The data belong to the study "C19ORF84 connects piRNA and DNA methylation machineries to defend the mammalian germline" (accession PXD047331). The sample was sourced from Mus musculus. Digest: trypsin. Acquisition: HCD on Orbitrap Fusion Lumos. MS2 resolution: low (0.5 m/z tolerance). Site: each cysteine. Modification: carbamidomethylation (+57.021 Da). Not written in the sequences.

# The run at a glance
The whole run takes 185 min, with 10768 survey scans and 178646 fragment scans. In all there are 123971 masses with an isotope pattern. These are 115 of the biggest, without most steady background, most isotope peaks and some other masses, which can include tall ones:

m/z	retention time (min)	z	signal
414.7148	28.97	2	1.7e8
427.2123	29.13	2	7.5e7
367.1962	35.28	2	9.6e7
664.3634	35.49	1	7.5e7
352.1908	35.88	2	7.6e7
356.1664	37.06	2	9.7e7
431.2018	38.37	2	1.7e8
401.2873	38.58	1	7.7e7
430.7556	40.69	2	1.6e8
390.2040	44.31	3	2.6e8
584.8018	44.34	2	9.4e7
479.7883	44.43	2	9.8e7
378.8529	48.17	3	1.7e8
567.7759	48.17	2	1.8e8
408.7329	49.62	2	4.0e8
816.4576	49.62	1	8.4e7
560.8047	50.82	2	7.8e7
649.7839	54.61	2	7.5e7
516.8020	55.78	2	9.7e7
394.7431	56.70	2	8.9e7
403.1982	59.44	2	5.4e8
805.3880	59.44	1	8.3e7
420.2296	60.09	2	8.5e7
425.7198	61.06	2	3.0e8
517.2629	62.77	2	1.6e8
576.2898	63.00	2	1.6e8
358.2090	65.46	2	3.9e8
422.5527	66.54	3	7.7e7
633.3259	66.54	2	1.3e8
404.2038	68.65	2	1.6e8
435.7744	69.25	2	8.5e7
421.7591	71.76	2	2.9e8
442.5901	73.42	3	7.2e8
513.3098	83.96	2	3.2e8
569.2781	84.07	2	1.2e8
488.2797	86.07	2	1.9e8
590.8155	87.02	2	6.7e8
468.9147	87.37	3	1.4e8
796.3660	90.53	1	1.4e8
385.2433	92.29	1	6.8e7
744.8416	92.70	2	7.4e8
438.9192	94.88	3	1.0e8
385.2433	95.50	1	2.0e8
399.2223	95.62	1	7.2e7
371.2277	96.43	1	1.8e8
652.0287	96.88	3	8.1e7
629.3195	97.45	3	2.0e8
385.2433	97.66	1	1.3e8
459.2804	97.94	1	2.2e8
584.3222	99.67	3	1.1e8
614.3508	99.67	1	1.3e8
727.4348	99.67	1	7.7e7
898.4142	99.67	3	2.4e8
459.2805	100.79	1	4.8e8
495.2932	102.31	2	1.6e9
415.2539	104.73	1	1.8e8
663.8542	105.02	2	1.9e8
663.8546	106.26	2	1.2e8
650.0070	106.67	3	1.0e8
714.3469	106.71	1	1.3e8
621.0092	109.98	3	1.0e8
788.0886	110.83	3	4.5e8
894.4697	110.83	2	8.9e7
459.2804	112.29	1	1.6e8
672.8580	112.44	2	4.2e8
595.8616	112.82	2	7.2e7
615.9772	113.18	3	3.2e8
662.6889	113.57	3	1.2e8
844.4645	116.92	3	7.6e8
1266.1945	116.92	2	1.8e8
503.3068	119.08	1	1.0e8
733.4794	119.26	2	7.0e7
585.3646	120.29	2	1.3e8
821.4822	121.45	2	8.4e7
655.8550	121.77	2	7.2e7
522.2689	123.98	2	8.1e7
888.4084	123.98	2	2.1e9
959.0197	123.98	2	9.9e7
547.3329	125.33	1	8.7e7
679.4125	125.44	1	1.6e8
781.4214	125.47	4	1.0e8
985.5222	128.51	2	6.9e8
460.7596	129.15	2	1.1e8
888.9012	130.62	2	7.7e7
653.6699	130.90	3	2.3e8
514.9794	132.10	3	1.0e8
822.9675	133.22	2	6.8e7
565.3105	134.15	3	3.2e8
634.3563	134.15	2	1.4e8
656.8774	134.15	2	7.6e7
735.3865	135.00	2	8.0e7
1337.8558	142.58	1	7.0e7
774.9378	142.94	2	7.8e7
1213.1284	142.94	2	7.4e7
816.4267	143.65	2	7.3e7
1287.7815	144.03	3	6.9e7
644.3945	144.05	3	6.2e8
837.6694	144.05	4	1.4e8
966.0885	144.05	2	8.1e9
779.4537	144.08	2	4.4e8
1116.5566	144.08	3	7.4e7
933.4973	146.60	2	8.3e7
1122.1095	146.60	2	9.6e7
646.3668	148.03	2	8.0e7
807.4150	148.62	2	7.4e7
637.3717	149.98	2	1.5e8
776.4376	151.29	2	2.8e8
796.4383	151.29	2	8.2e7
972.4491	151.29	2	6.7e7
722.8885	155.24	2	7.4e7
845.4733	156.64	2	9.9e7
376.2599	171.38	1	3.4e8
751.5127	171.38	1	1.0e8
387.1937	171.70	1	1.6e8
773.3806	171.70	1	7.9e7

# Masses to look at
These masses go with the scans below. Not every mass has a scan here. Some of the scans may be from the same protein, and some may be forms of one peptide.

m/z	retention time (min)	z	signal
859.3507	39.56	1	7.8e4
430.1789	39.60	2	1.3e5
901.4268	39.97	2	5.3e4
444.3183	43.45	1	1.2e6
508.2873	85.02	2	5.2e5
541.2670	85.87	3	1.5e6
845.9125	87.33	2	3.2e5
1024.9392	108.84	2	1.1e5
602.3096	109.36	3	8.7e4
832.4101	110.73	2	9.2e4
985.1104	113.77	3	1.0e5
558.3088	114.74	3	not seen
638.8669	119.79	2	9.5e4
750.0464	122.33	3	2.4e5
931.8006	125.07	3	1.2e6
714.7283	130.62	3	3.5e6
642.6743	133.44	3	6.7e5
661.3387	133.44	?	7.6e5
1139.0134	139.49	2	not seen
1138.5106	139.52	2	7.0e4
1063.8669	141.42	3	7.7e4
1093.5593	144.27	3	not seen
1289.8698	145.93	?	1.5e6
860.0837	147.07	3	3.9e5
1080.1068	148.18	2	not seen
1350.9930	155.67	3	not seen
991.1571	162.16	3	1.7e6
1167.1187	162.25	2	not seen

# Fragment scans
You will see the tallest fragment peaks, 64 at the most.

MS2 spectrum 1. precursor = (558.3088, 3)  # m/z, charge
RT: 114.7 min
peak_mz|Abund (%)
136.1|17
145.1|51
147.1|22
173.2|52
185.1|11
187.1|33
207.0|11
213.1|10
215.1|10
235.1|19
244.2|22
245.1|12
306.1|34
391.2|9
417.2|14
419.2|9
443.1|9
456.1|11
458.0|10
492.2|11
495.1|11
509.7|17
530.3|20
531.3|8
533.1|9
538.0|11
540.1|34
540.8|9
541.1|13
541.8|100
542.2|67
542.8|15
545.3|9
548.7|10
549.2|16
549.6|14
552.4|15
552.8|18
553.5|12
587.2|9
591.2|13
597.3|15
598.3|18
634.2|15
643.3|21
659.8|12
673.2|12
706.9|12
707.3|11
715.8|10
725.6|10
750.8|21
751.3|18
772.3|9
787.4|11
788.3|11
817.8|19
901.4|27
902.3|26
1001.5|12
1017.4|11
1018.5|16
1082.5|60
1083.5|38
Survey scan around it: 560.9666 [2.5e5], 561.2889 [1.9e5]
Possible sequences:
* TAAYAIPM(+15.99)LQSLLHK (99%)
Protein: Probable ATP-dependent RNA helicase DDX56 (Ddx56, Q9D0R4)
Fragment assignments: y1 (147.1), y5 (597.3), y6 (725.6), y9 (1082.5), y9^2 (541.8), y10^2 (598.3), y11^2 (634.2), y12^2 (715.8), y13^2 (750.8), b2 (173.2), b3 (244.2), b6 (591.2), a2 (145.1), precursor-H2O^3 (552.4), imm(Y) (136.1), y9 13C (1083.5)

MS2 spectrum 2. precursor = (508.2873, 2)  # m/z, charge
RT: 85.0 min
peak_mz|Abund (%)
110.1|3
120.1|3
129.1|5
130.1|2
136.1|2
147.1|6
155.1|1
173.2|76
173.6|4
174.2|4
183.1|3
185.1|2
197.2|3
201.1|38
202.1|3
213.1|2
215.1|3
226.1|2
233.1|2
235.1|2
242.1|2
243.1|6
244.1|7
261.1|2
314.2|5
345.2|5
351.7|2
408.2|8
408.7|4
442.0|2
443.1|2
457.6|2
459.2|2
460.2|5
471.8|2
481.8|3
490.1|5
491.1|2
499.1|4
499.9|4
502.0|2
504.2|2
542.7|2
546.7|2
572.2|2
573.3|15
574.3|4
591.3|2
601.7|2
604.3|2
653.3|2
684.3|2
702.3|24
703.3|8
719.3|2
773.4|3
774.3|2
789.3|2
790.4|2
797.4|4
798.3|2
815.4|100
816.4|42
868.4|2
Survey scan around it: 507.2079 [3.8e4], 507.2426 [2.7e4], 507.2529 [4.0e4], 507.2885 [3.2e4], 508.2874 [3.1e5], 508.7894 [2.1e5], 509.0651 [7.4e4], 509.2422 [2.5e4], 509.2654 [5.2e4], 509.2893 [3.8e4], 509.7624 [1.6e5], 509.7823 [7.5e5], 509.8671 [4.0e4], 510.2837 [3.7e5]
Possible sequences:
* TVLEIDTPK (99%)
Protein: Collagen alpha-1(V) chain (Col5a1, O88207)
Fragment assignments: y1 (147.1), y2 (244.1), y3 (345.2), y4 (460.2), y5 (573.3), y6 (702.3), y7 (815.4), y7^2 (408.2), b2 (201.1), b3 (314.2), y1-H2O (129.1), y6-H2O (684.3), y7-H2O (797.4), b2-H2O (183.1), a2 (173.2), y5 13C (574.3), y6 13C (703.3), y7-H2O 13C (798.3), y7 13C (816.4)

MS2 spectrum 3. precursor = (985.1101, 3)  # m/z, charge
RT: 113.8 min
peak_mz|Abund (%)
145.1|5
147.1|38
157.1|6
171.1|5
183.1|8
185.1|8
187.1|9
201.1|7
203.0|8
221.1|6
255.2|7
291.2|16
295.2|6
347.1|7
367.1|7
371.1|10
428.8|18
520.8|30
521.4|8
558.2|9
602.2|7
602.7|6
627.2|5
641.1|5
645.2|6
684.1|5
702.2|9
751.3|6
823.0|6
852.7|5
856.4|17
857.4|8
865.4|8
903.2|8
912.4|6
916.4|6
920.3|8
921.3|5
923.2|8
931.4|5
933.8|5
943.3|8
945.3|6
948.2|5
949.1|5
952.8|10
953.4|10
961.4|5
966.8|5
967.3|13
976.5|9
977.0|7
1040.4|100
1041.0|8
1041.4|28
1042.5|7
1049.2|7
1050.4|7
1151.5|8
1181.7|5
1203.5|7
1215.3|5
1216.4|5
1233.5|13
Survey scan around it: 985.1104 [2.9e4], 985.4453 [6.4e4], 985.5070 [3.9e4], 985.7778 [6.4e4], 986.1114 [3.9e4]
Possible sequences:
* TISIDENM(+15.99)EPSPTGDFYPSPNSPAAGSR (90%)
Protein: Nuclear factor 1 B-type (Nfib, P97863)
Fragment assignments: y6 (558.2), y7 (645.2), y9 (856.4), y9^2 (428.8), y10 (943.3), y11 (1040.4), y11^2 (520.8), y19^2 (953.4), b8 (920.3), b11 (1233.5), y1-H2O (157.1), y7-H2O (627.2), b8-NH3 (903.2), a2 (187.1), y9 13C (857.4), b8 13C (921.3)

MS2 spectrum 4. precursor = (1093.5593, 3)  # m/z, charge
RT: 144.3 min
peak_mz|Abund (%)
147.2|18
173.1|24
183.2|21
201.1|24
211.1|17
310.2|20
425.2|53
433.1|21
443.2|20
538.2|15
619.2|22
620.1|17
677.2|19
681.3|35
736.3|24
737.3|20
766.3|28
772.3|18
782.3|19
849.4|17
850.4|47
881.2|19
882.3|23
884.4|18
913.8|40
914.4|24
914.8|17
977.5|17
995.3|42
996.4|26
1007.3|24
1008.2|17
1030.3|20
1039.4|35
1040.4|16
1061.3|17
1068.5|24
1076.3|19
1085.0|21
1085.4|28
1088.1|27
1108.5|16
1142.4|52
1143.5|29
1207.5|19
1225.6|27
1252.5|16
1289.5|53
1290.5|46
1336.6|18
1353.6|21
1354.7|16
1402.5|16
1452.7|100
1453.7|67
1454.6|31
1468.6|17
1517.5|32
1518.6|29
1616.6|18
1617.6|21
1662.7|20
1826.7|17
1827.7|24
Possible sequences:
* TVLEIDTPKVEQVPIVDIM(+15.99)FNDFGEASQK (99%)
Protein: Collagen alpha-1(V) chain (Col5a1, O88207)
Fragment assignments: y1 (147.2), y4 (433.1), y6 (619.2), y6^2 (310.2), y7 (766.3), y8 (881.2), y9 (995.3), y10 (1142.4), y11 (1289.5), y12 (1402.5), y13 (1517.5), y14 (1616.6), y16 (1826.7), y16^2 (913.8), b2 (201.1), b4 (443.2), b7 (772.3), b11 (1225.6), b13 (1452.7), b15 (1662.7), b4-H2O (425.2), b5-H2O (538.2), b11-H2O (1207.5), b12-NH3 (1336.6), a2 (173.1), y9 13C (996.4), y10 13C (1143.5), y11 13C (1290.5), b13 13C (1453.7), y13 13C (1518.6), y14 13C (1617.6), y16 13C (1827.7)

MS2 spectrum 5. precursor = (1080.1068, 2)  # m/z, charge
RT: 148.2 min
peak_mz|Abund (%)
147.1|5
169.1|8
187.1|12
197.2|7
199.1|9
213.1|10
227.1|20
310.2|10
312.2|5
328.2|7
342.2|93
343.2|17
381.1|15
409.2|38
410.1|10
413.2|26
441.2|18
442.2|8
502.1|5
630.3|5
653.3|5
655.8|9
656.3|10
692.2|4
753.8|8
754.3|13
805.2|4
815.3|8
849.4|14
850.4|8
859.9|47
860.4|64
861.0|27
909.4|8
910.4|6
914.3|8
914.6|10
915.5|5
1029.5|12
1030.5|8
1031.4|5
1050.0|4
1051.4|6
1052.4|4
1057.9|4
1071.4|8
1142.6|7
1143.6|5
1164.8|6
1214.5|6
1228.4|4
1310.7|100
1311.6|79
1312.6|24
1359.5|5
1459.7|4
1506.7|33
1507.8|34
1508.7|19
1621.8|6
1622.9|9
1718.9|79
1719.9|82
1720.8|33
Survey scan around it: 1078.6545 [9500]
Possible sequences:
* LIDVPDPVPALDVGQQLEIK (99%)
Protein: Homeobox protein cut-like 1 (Cux1, P53564)
Fragment assignments: y1 (147.1), y5 (630.3), y7 (815.3), y8 (914.6), y9 (1029.5), y10 (1142.6), y12 (1310.7), y12^2 (656.3), y14 (1506.7), y14^2 (754.3), y15 (1621.8), y16 (1718.9), y16^2 (860.4), y17^2 (909.4), b2 (227.1), b3 (342.2), b4 (441.2), b6 (653.3), b8 (849.4), a2 (199.1), a4 (413.2), b8 13C (850.4), y8 13C (915.5), y9 13C (1030.5), y10 13C (1143.6), y12 13C (1311.6), y14 13C (1507.8), y16 13C (1719.9)

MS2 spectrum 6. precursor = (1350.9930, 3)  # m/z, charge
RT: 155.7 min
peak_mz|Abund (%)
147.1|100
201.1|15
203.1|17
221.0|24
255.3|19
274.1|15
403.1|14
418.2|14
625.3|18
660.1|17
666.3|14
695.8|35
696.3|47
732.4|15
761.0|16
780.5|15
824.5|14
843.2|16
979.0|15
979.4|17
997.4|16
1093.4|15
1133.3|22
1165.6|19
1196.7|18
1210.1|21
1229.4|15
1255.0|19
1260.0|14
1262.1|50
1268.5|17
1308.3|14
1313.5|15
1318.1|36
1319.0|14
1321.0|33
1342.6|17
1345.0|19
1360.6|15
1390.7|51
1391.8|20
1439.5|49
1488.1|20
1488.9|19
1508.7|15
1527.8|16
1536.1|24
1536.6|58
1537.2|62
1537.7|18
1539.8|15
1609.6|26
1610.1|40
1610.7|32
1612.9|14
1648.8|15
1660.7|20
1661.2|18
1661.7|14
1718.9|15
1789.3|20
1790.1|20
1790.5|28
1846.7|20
Possible sequences:
* LCSLEETFGCGYLNDSNVACLQEPQSVSILQHLLR (90%)
Protein: Probable arginine--tRNA ligase, mitochondrial (Rars2, Q3U186)
Fragment assignments: y3^2 (201.1), y5 (666.3), y8 (979.4), y10 (1165.6), y12 (1390.7), y12^2 (696.3), y14^2 (824.5), y23^2 (1318.1), y28^2 (1610.1), y29^2 (1660.7), y31^2 (1789.3), y33^3 (1260.0), y34^3 (1313.5), b2 (274.1), b6 (732.4), b16 (1846.7), b27^2 (1537.2), precursor-H2O^3 (1345.0), y12 13C (1391.8)

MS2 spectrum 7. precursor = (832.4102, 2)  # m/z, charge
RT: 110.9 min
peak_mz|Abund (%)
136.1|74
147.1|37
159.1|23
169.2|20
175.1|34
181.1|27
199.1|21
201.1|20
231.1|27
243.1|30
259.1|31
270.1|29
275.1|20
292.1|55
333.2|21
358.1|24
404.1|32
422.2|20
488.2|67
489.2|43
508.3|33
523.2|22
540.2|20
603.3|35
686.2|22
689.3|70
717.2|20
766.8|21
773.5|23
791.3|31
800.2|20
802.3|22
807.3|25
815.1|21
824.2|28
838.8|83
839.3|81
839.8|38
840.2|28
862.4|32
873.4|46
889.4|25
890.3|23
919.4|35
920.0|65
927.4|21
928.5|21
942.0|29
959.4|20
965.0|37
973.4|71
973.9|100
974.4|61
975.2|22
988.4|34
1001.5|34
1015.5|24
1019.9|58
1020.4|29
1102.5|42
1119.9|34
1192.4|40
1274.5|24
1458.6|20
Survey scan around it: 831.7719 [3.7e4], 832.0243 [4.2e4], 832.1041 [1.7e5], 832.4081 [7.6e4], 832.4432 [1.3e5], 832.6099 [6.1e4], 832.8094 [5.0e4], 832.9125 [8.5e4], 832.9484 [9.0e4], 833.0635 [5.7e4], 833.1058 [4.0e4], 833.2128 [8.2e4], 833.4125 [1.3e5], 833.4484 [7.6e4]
Possible sequences:
* LEM(+15.99)GDTQALSLWQR (99%)
Protein: Probable arginine--tRNA ligase, mitochondrial (Rars2, Q3U186)
Fragment assignments: y1 (175.1), y3 (489.2), y5 (689.3), y6 (802.3), y7 (873.4), y8 (1001.5), y9 (1102.5), y11 (1274.5), b2 (243.1), b7 (791.3), b8 (862.4), y13-H2O^2 (766.8), imm(W) (159.1)

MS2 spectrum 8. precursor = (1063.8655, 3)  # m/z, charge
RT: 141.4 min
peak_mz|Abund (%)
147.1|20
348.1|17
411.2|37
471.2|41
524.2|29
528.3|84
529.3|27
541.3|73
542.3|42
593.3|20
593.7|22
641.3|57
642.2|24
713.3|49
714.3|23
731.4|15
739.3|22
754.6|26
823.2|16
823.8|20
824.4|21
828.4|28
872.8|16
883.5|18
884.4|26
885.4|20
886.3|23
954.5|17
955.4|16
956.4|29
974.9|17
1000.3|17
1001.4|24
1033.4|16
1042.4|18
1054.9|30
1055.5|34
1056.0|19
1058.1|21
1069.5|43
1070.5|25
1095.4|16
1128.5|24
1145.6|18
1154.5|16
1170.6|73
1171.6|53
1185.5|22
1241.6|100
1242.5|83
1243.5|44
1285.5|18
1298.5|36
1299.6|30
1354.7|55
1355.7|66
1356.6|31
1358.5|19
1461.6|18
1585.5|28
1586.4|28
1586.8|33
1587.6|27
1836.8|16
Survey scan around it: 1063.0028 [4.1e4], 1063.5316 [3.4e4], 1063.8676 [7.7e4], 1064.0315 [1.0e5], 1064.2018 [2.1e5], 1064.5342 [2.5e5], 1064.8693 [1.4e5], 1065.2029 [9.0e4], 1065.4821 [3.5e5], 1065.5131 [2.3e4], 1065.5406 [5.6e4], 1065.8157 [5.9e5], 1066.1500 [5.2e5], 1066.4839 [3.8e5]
Possible sequences:
* CHIISQFNQGLYDCVIATDAEILGPQVK (99%)
Protein: Probable ATP-dependent RNA helicase DDX56 (Ddx56, Q9D0R4)
Fragment assignments: y1 (147.1), y4 (471.2), y5 (528.3), y6 (641.3), y7 (754.6), y8 (883.5), y9 (954.5), y10 (1069.5), y11 (1170.6), y12 (1241.6), y13 (1354.7), y20^2 (1095.4), b3 (411.2), b4 (524.2), b6 (739.3), b7 (886.3), b8 (1000.3), b9 (1128.5), b10 (1185.5), b10^2 (593.7), b11 (1298.5), b12 (1461.6), b12^2 (731.4), b16^2 (974.9), b20^2 (1154.5), b17-H2O^2 (1001.4), precursor-H2O^3 (1058.1), y5 13C (529.3), y6 13C (642.2), y10 13C (1070.5), y11 13C (1171.6), y12 13C (1242.5), b11 13C (1299.6)

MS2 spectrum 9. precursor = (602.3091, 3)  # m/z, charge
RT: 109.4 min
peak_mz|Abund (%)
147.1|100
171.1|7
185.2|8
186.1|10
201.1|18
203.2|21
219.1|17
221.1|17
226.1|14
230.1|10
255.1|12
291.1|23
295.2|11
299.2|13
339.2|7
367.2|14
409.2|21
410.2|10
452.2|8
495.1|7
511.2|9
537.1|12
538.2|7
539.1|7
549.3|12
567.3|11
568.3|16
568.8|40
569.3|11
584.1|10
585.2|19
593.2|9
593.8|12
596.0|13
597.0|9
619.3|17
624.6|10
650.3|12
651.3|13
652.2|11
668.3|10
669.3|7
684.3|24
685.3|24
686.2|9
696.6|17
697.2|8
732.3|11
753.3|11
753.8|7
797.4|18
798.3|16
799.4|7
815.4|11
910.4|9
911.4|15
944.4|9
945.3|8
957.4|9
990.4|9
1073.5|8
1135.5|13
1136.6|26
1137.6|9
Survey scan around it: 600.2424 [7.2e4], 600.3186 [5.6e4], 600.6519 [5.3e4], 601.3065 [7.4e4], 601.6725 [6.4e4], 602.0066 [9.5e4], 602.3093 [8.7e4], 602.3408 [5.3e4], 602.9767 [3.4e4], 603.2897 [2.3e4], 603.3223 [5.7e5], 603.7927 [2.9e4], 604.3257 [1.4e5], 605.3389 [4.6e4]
Possible sequences:
* FRDLSIEEYTQIYK (90%)
Protein: Probable arginine--tRNA ligase, mitochondrial (Rars2, Q3U186)
Fragment assignments: y1 (147.1), y6 (815.4), y7 (944.4), y8 (1073.5), y9^2 (593.8), b5 (619.3), b6 (732.3), b8 (990.4), y6-H2O (797.4), b9-H2O (1135.5), b9-H2O^2 (568.3)

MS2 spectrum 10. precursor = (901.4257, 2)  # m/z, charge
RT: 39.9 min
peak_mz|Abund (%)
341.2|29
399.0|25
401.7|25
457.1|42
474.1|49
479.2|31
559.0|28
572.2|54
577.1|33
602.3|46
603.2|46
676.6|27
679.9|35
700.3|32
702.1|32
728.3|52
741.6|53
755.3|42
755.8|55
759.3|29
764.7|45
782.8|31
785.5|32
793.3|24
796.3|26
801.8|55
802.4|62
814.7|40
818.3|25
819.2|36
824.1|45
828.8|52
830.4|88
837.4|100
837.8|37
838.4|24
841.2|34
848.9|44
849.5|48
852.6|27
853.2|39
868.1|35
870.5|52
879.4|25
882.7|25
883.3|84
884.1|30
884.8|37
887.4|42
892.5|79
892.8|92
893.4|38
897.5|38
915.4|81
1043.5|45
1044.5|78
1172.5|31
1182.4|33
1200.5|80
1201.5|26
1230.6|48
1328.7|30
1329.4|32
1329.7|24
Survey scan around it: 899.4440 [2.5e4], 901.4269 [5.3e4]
Possible sequences:
* KAAADDGEEPKSEPETK (99%)
Protein: DNA repair nuclease/redox regulator APEX1 (Apex1, P28352)
Fragment assignments: y4 (474.1), y7 (818.3), y8 (915.4), y9 (1044.5), y11 (1230.6), y15^2 (801.8), y16^2 (837.4), b5 (457.1), b6 (572.2), b9 (887.4), precursor-H2O^2 (892.5)

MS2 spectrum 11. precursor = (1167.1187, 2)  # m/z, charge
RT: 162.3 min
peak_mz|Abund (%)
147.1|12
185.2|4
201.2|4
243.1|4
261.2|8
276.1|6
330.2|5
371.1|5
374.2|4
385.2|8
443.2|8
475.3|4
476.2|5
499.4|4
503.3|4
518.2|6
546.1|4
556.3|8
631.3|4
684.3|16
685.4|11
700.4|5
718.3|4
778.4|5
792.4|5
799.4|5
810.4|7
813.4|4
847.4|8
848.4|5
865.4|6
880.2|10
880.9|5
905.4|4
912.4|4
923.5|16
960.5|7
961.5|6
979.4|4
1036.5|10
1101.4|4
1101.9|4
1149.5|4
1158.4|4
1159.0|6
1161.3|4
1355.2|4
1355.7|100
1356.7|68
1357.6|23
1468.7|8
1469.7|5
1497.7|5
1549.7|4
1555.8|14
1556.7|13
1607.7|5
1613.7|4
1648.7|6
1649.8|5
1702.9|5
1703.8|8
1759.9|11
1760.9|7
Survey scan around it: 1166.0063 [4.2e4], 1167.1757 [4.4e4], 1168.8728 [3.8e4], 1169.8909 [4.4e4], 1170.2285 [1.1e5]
Possible sequences:
* LFLEQFSIPSCVLN(+0.98)GELPLR (95%)
Protein: Probable ATP-dependent RNA helicase DDX56 (Ddx56, Q9D0R4)
Fragment assignments: y3 (385.2), y6 (684.3), y7 (799.4), y8 (912.4), y12 (1355.7), y13 (1468.7), y14 (1555.8), y15 (1702.9), b2 (261.2), b3 (374.2), b4 (503.3), b5 (631.3), b6 (778.4), b7 (865.4), b14 (1649.8), b2-H2O (243.1), b7-H2O (847.4), b8-H2O (960.5), a4 (475.3), y12 13C (1356.7), y13 13C (1469.7), y14 13C (1556.7)

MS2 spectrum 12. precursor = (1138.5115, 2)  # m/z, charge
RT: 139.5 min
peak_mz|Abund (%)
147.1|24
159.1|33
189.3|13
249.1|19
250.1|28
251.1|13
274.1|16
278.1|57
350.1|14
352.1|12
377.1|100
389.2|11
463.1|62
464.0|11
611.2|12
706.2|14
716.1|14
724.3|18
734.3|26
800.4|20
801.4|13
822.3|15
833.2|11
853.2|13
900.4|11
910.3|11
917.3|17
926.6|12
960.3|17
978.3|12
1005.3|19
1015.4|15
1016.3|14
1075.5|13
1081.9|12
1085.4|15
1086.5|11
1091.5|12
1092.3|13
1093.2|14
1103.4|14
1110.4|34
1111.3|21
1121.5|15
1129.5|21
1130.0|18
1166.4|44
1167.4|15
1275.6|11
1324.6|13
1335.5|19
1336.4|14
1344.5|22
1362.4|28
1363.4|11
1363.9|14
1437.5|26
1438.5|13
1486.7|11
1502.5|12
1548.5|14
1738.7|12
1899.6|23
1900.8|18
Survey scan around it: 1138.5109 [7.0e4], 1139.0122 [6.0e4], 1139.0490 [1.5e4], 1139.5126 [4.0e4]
Possible sequences:
* NYVPSYDPSSPQTSQSWYLG (90%)
Protein: a variant or close relative of Nuclear factor 1 B-type (Nfib, P97863)
Fragment assignments: y3 (352.1), y10 (1166.4), y13 (1437.5), b2 (278.1), b3 (377.1), b6 (724.3), b10 (1110.4), b12 (1335.5), b16 (1738.7), b6-H2O (706.2), b9-H2O (1005.3), a2 (250.1), y7-H2O or b7-NH3 (822.3), precursor-H2O^2 (1129.5), imm(W) (159.1), b10 13C (1111.3), y10 13C (1167.4), b12 13C (1336.4), y13 13C (1438.5)

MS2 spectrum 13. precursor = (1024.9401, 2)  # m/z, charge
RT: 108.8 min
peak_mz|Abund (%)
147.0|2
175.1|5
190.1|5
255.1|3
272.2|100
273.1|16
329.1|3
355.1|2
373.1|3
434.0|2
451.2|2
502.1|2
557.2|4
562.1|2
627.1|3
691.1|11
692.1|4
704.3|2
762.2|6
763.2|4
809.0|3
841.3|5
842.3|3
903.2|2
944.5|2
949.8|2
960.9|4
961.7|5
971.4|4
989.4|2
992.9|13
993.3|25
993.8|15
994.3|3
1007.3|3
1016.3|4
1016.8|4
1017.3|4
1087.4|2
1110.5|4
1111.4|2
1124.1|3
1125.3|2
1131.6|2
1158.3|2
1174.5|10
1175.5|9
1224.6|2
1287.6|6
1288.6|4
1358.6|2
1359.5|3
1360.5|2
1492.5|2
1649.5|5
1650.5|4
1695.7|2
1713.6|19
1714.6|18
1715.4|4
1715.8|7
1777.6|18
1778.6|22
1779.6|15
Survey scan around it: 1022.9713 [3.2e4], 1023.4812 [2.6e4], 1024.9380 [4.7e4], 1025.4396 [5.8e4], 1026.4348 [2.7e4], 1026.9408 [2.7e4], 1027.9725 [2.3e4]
Possible sequences:
* (+42.01)-M(+15.99)EDQEALGFEHM(+15.99)GLDPR (99%)
Protein: Probable ATP-dependent RNA helicase DDX56 (Ddx56, Q9D0R4)
Fragment assignments: y1 (175.1), y2 (272.2), y5 (557.2), y6 (704.3), y7 (841.3), y10 (1174.5), y11 (1287.6), y12 (1358.6), b1 (190.1), b3 (434.0), b4 (562.1), b5 (691.1), b6 (762.2), b12 (1492.5), b15 (1777.6), y2-NH3 (255.1), y15-NH3 (1713.6), b5 13C (692.1), y7 13C (842.3), y10 13C (1175.5), y11 13C (1288.6), y12 13C (1359.5), y15-NH3 13C (1714.6), b15 13C (1778.6)

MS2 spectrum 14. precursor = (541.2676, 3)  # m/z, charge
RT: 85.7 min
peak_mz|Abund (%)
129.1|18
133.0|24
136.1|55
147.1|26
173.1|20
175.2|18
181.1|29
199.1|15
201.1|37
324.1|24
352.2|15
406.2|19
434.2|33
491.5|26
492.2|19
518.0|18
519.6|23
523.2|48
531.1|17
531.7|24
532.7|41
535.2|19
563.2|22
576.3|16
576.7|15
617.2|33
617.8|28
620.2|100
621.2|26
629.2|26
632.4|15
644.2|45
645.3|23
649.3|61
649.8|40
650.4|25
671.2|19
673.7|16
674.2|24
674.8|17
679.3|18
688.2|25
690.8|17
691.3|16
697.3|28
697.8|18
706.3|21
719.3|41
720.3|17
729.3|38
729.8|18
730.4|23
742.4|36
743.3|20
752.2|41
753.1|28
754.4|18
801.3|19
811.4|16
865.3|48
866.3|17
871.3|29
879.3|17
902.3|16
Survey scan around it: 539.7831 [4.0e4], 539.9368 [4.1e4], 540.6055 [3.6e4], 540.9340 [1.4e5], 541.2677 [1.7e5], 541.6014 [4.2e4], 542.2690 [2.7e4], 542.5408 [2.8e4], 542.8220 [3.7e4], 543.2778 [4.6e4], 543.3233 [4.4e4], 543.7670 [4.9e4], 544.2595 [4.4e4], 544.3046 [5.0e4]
Possible sequences: unknown

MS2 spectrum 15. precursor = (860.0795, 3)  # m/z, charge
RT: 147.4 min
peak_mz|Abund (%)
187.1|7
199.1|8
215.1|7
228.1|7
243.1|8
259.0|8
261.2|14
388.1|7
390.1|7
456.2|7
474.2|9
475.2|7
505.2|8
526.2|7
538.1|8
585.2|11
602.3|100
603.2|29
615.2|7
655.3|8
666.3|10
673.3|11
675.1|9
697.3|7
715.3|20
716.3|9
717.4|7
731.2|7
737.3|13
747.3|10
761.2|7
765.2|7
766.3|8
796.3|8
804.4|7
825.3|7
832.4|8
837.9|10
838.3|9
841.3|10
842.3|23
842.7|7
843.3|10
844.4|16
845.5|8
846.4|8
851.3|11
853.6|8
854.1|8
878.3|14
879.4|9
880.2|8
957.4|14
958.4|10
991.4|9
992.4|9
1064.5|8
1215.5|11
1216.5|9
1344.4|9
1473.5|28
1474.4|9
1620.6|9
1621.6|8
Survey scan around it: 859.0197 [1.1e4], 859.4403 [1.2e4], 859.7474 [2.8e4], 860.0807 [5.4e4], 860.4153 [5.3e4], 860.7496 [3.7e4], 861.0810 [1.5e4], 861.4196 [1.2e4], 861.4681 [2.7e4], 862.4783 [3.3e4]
Possible sequences:
* QNQNMTLDCEGTNNKIRSPETK (55%)
Protein: Inactive histone-lysine N-methyltransferase 2E (Kmt2e, Q3UG20), if the peptide is right
Fragment assignments: y4 (474.2), y12 (1344.4), y13 (1473.5), y13^2 (737.3), y17^3 (655.3), b14 (1620.6), y4-H2O (456.2), a2 (215.1), b17^3 or y12^2 (673.3), precursor-H2O^3 (854.1), y13 13C (1474.4), b14 13C (1621.6)

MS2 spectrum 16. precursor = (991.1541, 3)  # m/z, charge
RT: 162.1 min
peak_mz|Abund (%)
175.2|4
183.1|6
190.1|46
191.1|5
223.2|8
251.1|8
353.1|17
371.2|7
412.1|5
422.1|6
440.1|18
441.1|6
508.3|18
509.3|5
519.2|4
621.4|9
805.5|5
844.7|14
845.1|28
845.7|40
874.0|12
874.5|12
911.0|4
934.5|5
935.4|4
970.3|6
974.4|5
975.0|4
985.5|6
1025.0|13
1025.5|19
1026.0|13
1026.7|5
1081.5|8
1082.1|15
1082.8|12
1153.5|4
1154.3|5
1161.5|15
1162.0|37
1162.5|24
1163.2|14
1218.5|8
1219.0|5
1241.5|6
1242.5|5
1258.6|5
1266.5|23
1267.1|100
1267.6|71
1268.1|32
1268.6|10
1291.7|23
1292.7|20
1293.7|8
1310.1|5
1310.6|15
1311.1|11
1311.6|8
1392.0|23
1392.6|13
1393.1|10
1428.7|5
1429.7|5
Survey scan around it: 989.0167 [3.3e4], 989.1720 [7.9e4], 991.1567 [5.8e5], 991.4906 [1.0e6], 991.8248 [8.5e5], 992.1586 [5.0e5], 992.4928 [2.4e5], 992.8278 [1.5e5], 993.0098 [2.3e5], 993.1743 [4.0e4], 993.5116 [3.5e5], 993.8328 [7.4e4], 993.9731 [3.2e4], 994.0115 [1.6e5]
Possible sequences:
* (+42.01)-M(+15.99)YSPICLTQDEFHPFIEALLPHVR (70%)
* (+42.01)-M(+15.99)YSPLCLTQDEFHPFIEALLPHVR (30%)
Protein: Nuclear factor 1 B-type (Nfib, P97863) (or a close relative)
Fragment assignments (top candidate): y1 (175.2), y4 (508.3), y5 (621.4), y7 (805.5), y8 (934.5), y11 (1291.7), y12 (1428.7), y15^2 (911.0), y16^2 (974.4), y17^2 (1025.5), y18^2 (1082.1), y19^2 (1162.0), y20^2 (1218.5), y21^2 (1267.1), y21^3 (845.1), y22^2 (1310.6), y22^3 (874.0), y23^2 (1392.0), b1 (190.1), b2 (353.1), b3 (440.1), b10 (1267.6), b3-H2O (422.1), b4-H2O (519.2), a3 (412.1), precursor-H2O^3 (985.5), b3 13C (441.1), y4 13C (509.3), y8 13C (935.4), y11 13C (1292.7), y12 13C (1429.7)

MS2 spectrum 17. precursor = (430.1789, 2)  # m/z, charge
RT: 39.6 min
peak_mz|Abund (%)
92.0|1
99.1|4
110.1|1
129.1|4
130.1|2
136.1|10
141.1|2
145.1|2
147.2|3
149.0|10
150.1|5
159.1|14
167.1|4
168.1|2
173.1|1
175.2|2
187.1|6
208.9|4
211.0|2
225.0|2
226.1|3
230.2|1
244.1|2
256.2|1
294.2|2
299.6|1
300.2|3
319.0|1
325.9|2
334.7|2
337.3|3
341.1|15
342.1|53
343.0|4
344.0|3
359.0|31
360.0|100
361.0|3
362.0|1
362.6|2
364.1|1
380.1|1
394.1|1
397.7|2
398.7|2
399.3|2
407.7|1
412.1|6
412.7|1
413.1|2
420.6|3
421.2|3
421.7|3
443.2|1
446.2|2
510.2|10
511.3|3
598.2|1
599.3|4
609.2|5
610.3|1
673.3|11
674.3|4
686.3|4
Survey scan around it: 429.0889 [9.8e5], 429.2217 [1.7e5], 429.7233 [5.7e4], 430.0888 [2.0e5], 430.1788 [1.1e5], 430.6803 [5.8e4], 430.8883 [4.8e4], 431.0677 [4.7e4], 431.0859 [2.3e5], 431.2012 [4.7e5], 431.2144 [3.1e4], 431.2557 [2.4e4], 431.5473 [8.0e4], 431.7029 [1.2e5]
Possible sequences:
* DAYSEM(+15.99)K (90%)
Protein: Novel acetylcholine receptor chaperone (Tmem35a, Q9D328)
Fragment assignments: y1 (147.2), y2 (294.2), y4 (510.2), y5 (673.3), y5^2 (337.3), b2 (187.1), y1-H2O (129.1), a2 (159.1), precursor-H2O^2 (421.2), imm(Y) (136.1), y4 13C (511.3), y5 13C (674.3)

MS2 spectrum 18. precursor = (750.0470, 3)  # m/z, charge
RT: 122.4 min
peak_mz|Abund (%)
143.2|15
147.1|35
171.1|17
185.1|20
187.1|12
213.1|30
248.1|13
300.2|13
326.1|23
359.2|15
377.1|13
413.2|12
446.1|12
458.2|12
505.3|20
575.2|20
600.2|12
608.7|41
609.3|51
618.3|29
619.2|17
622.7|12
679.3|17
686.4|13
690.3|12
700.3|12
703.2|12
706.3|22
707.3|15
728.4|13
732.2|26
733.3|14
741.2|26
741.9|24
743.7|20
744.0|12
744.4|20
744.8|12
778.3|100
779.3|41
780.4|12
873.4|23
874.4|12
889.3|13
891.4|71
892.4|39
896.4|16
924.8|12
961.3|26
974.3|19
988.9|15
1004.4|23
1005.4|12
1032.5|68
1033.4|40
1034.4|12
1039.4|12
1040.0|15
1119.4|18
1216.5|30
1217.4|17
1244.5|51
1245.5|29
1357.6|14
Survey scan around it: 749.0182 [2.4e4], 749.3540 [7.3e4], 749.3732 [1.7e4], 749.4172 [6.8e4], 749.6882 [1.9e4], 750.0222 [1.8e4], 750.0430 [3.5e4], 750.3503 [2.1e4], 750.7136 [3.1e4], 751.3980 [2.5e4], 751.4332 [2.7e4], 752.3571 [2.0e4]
Possible sequences:
* GLDW(+3.99)VKEEAPDILCLQETK (85%)
Protein: DNA repair nuclease/redox regulator APEX1 (Apex1, P28352)
Fragment assignments: y1 (147.1), y2 (248.1), y3 (377.1), y4 (505.3), y5 (618.3), y6 (778.3), y7 (891.4), y7^2 (446.1), y8 (1004.4), y9 (1119.4), y10 (1216.5), y10^2 (609.3), y17^2 (1040.0), b2 (171.1), b5 (575.2), b6 (703.2), b8 (961.3), b9 (1032.5), b11 (1244.5), b11^2 (622.7), b12 (1357.6), b12^2 (679.3), b4-H2O (458.2), b6-NH3 (686.4), precursor-H2O^3 (744.0), y6 13C (779.3), y7 13C (892.4), y8 13C (1005.4), b9 13C (1033.4), y10 13C (1217.4), b11 13C (1245.5)

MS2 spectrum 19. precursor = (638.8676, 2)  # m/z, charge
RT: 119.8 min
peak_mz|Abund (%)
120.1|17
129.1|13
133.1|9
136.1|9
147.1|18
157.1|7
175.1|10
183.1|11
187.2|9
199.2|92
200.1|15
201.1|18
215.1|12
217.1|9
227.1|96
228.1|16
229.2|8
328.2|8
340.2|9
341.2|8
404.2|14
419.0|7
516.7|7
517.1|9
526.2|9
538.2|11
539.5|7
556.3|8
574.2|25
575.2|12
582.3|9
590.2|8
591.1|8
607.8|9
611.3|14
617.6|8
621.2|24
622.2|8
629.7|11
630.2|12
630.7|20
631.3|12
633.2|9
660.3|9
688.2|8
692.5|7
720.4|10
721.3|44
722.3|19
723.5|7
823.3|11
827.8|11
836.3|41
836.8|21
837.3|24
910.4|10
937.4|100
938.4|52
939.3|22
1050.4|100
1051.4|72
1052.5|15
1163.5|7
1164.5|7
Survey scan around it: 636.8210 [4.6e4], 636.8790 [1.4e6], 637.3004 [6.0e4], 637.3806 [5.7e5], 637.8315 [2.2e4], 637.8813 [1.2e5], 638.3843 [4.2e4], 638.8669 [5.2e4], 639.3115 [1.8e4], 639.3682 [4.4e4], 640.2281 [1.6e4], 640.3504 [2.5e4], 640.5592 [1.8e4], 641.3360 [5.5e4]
Possible sequences:
* IIITDFGLASAR (99%)
Protein: Serine/threonine-protein kinase H1 (Pskh1, Q91YA2)
Fragment assignments: y1 (175.1), y4 (404.2), y5 (517.1), y6 (574.2), y7 (721.3), y8 (836.3), y8^2 (419.0), y9 (937.4), y10 (1050.4), y11 (1163.5), y11^2 (582.3), b2 (227.1), b3 (340.2), b5 (556.3), y1-H2O (157.1), y10-H2O^2 (516.7), b5-H2O (538.2), a2 (199.2), precursor-H2O^2 (629.7), imm(F) (120.1), y6 13C (575.2), y7 13C (722.3), y9 13C (938.4), y10 13C (1051.4)

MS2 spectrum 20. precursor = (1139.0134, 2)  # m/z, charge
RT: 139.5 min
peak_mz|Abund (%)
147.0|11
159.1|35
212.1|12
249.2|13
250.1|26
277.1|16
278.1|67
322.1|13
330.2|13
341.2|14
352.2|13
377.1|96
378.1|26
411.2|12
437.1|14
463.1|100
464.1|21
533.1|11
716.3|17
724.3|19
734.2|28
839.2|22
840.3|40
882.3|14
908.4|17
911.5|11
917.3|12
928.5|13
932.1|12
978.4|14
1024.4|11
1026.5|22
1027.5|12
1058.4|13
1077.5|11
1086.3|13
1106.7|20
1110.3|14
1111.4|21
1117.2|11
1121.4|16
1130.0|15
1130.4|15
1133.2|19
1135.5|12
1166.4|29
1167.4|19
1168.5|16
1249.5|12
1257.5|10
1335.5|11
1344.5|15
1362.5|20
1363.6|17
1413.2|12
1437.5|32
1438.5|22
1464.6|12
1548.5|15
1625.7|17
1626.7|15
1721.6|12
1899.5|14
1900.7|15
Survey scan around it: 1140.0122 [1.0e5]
Possible sequences:
* NYVPSYDPSSPQTSQSWYLG as its M+1 isotope (85%)
Protein: a variant or close relative of Nuclear factor 1 B-type (Nfib, P97863)
Fragment assignments: y3 (352.2), y7 (840.3), y10 (1166.4), y13 (1437.5), b2 (278.1), b3 (377.1), b6 (724.3), b7 (839.2), b10 (1110.3), b12 (1335.5), b16-NH3 (1721.6), a2 (250.1), a5 (533.1), a8 (908.4), imm(W) (159.1), b3 13C (378.1), y10 13C (1167.4), y13 13C (1438.5)

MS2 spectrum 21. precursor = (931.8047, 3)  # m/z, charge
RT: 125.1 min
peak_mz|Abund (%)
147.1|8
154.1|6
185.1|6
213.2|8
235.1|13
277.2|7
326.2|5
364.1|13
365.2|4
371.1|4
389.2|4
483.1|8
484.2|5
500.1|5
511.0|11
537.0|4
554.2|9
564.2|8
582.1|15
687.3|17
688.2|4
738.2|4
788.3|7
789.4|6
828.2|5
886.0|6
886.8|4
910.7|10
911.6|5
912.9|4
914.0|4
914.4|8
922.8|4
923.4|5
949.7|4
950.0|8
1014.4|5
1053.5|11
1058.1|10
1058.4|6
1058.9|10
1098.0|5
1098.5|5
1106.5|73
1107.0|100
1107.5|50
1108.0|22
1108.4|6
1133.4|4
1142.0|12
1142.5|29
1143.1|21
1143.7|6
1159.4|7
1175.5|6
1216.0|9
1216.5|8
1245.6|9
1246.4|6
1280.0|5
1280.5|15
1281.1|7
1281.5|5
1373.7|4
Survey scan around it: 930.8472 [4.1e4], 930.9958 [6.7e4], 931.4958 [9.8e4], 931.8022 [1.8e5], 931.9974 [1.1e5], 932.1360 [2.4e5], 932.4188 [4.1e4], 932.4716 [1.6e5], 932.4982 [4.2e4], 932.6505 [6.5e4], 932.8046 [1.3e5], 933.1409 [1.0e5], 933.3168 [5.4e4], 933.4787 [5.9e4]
Possible sequences:
* SM(+15.99)EFAPSEGAGTQDSTKPLEVLLLEK (90%)
Protein: Homeobox protein cut-like 1 (Cux1, P53564)
Fragment assignments: y1 (147.1), y3 (389.2), y9 (1053.5), y16^2 (886.0), y18^2 (950.0), y20^2 (1058.1), y21^2 (1107.0), y22^2 (1142.5), y23^2 (1216.0), y24^2 (1280.5), b2 (235.1), b3 (364.1), b4 (511.0), b5 (582.1), y3-H2O (371.1), b5-H2O (564.2), a5 (554.2), b3 13C (365.2)

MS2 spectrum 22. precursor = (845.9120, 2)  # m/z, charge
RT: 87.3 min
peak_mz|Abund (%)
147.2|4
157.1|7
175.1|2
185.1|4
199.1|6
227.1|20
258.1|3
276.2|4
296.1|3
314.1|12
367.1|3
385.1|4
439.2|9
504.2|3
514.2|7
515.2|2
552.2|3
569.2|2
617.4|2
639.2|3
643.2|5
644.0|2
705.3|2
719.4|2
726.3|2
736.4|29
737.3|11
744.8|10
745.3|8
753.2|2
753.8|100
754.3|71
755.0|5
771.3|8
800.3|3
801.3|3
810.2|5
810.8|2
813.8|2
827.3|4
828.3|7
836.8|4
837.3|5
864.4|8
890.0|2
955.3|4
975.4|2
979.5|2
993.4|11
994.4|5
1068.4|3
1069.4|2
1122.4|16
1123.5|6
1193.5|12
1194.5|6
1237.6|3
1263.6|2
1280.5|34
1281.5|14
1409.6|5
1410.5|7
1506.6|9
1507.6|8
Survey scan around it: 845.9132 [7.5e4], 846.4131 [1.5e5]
Possible sequences:
* ALPESAEEQPSLYEK (99%)
Protein: Novel acetylcholine receptor chaperone (Tmem35a, Q9D328)
Fragment assignments: y2 (276.2), y3 (439.2), y4 (552.2), y5 (639.2), y6 (736.4), y7 (864.4), y8 (993.4), y9 (1122.4), y10 (1193.5), y11 (1280.5), y12 (1409.6), y12^2 (705.3), y13 (1506.6), y13^2 (753.8), b2 (185.1), b6 (569.2), b8 (827.3), b9 (955.3), y2-H2O (258.1), y6-NH3 (719.4), y8-H2O (975.4), y11-NH3 (1263.6), y13-H2O^2 (744.8), a2 (157.1), y6 13C (737.3), y8 13C (994.4), y9 13C (1123.5), y10 13C (1194.5), y11 13C (1281.5), y13 13C (1507.6)

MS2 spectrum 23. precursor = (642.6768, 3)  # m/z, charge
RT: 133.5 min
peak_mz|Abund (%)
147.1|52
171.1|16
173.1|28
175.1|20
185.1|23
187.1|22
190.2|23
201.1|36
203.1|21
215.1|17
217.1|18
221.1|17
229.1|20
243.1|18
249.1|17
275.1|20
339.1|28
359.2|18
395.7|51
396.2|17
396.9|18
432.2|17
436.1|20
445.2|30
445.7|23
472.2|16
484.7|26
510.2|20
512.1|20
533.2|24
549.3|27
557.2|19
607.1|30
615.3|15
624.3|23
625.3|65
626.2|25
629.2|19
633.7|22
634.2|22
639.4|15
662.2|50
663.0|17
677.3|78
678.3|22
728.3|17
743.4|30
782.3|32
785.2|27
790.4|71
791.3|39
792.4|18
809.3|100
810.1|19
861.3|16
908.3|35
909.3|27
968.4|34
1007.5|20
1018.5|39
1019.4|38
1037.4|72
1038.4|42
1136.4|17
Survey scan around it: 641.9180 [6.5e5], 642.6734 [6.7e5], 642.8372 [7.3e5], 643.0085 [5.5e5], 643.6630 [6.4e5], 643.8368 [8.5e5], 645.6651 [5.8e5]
Possible sequences:
* HANIIQLVEVFETQER (99%)
Protein: Serine/threonine-protein kinase H1 (Pskh1, Q91YA2)
Fragment assignments: y1 (175.1), y3 (432.2), y4 (533.2), y5 (662.2), y6 (809.3), y7 (908.3), y8 (1037.4), y9 (1136.4), y10^2 (625.3), b4 (436.1), b5 (549.3), b5^2 (275.1), b6 (677.3), b6^2 (339.1), b7 (790.4), b7^2 (395.7), b8^2 (445.2), b9 (1018.5), b9^2 or y8-H2O^2 (510.2), y5 13C (663.0), b6 13C (678.3), b7 13C (791.3), y6 13C (810.1), y8 13C (1038.4)

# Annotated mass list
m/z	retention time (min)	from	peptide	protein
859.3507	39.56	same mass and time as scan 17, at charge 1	DAYSEM(+15.99)K	Tmem35a
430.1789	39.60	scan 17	DAYSEM(+15.99)K	Tmem35a
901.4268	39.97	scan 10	KAAADDGEEPKSEPETK	Apex1
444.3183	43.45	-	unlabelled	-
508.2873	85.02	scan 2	TVLEIDTPK	Col5a1
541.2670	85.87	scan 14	unlabelled	-
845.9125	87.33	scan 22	ALPESAEEQPSLYEK	Tmem35a
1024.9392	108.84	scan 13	(+42.01)-M(+15.99)EDQEALGFEHM(+15.99)GLDPR	Ddx56
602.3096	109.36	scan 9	FRDLSIEEYTQIYK	Rars2
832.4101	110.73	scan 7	LEM(+15.99)GDTQALSLWQR	Rars2
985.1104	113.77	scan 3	TISIDENM(+15.99)EPSPTGDFYPSPNSPAAGSR	Nfib
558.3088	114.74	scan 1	TAAYAIPM(+15.99)LQSLLHK	Ddx56
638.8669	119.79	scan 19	IIITDFGLASAR	Pskh1
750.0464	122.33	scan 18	GLDW(+3.99)VKEEAPDILCLQETK	Apex1
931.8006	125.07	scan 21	SM(+15.99)EFAPSEGAGTQDSTKPLEVLLLEK	Cux1
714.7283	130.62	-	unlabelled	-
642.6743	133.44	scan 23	HANIIQLVEVFETQER	Pskh1
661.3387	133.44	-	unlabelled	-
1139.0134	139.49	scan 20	NYVPSYDPSSPQTSQSWYLG as its M+1 isotope	a variant or close relative of Nfib
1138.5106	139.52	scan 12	NYVPSYDPSSPQTSQSWYLG	a variant or close relative of Nfib
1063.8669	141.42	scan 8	CHIISQFNQGLYDCVIATDAEILGPQVK	Ddx56
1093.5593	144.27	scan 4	TVLEIDTPKVEQVPIVDIM(+15.99)FNDFGEASQK	Col5a1
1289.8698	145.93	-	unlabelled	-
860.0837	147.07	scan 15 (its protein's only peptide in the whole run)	QNQNMTLDCEGTNNKIRSPETK (uncertain)	Kmt2e, if the peptide is right (rests on one peptide)
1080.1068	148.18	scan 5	LIDVPDPVPALDVGQQLEIK	Cux1
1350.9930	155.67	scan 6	LCSLEETFGCGYLNDSNVACLQEPQSVSILQHLLR	Rars2
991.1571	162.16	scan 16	(+42.01)-M(+15.99)YSPICLTQDEFHPFIEALLPHVR (I or L uncertain)	Nfib (or a close relative)
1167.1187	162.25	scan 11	LFLEQFSIPSCVLN(+0.98)GELPLR	Ddx56

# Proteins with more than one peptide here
- Scans 1, 8, 11 and 13: 4 peptides of Probable ATP-dependent RNA helicase DDX56 (Ddx56, Q9D0R4). These scans cover residues 1-17, 58-72, 276-295 and 298-325 of its 546 residues.
- Scans 2 and 4: 2 peptides of Collagen alpha-1(V) chain (Col5a1, O88207). These scans cover residues 1798-1826 of its 1838 residues.
- Scans 3, 12, 16 and 20: 3 peptides of Nuclear factor 1 B-type (Nfib, P97863) or of its close relatives.
- Scans 5 and 21: 2 peptides of Homeobox protein cut-like 1 (Cux1, P53564). These scans cover residues 85-104 and 361-386 of its 1515 residues.
- Scans 6, 7 and 9: 3 peptides of Probable arginine--tRNA ligase, mitochondrial (Rars2, Q3U186). These scans cover residues 230-257 and 470-504 of its 578 residues.
- Scans 10 and 18: 2 peptides of DNA repair nuclease/redox regulator APEX1 (Apex1, P28352). These scans cover residues 7-23 and 79-97 of its 317 residues.
- Scans 17 and 22: 2 peptides of Novel acetylcholine receptor chaperone (Tmem35a, Q9D328). These scans cover residues 35-41 and 144-158 of its 167 residues.
- Scans 19 and 23: 2 peptides of Serine/threonine-protein kinase H1 (Pskh1, Q91YA2). These scans cover residues 152-167 and 235-246 of its 424 residues.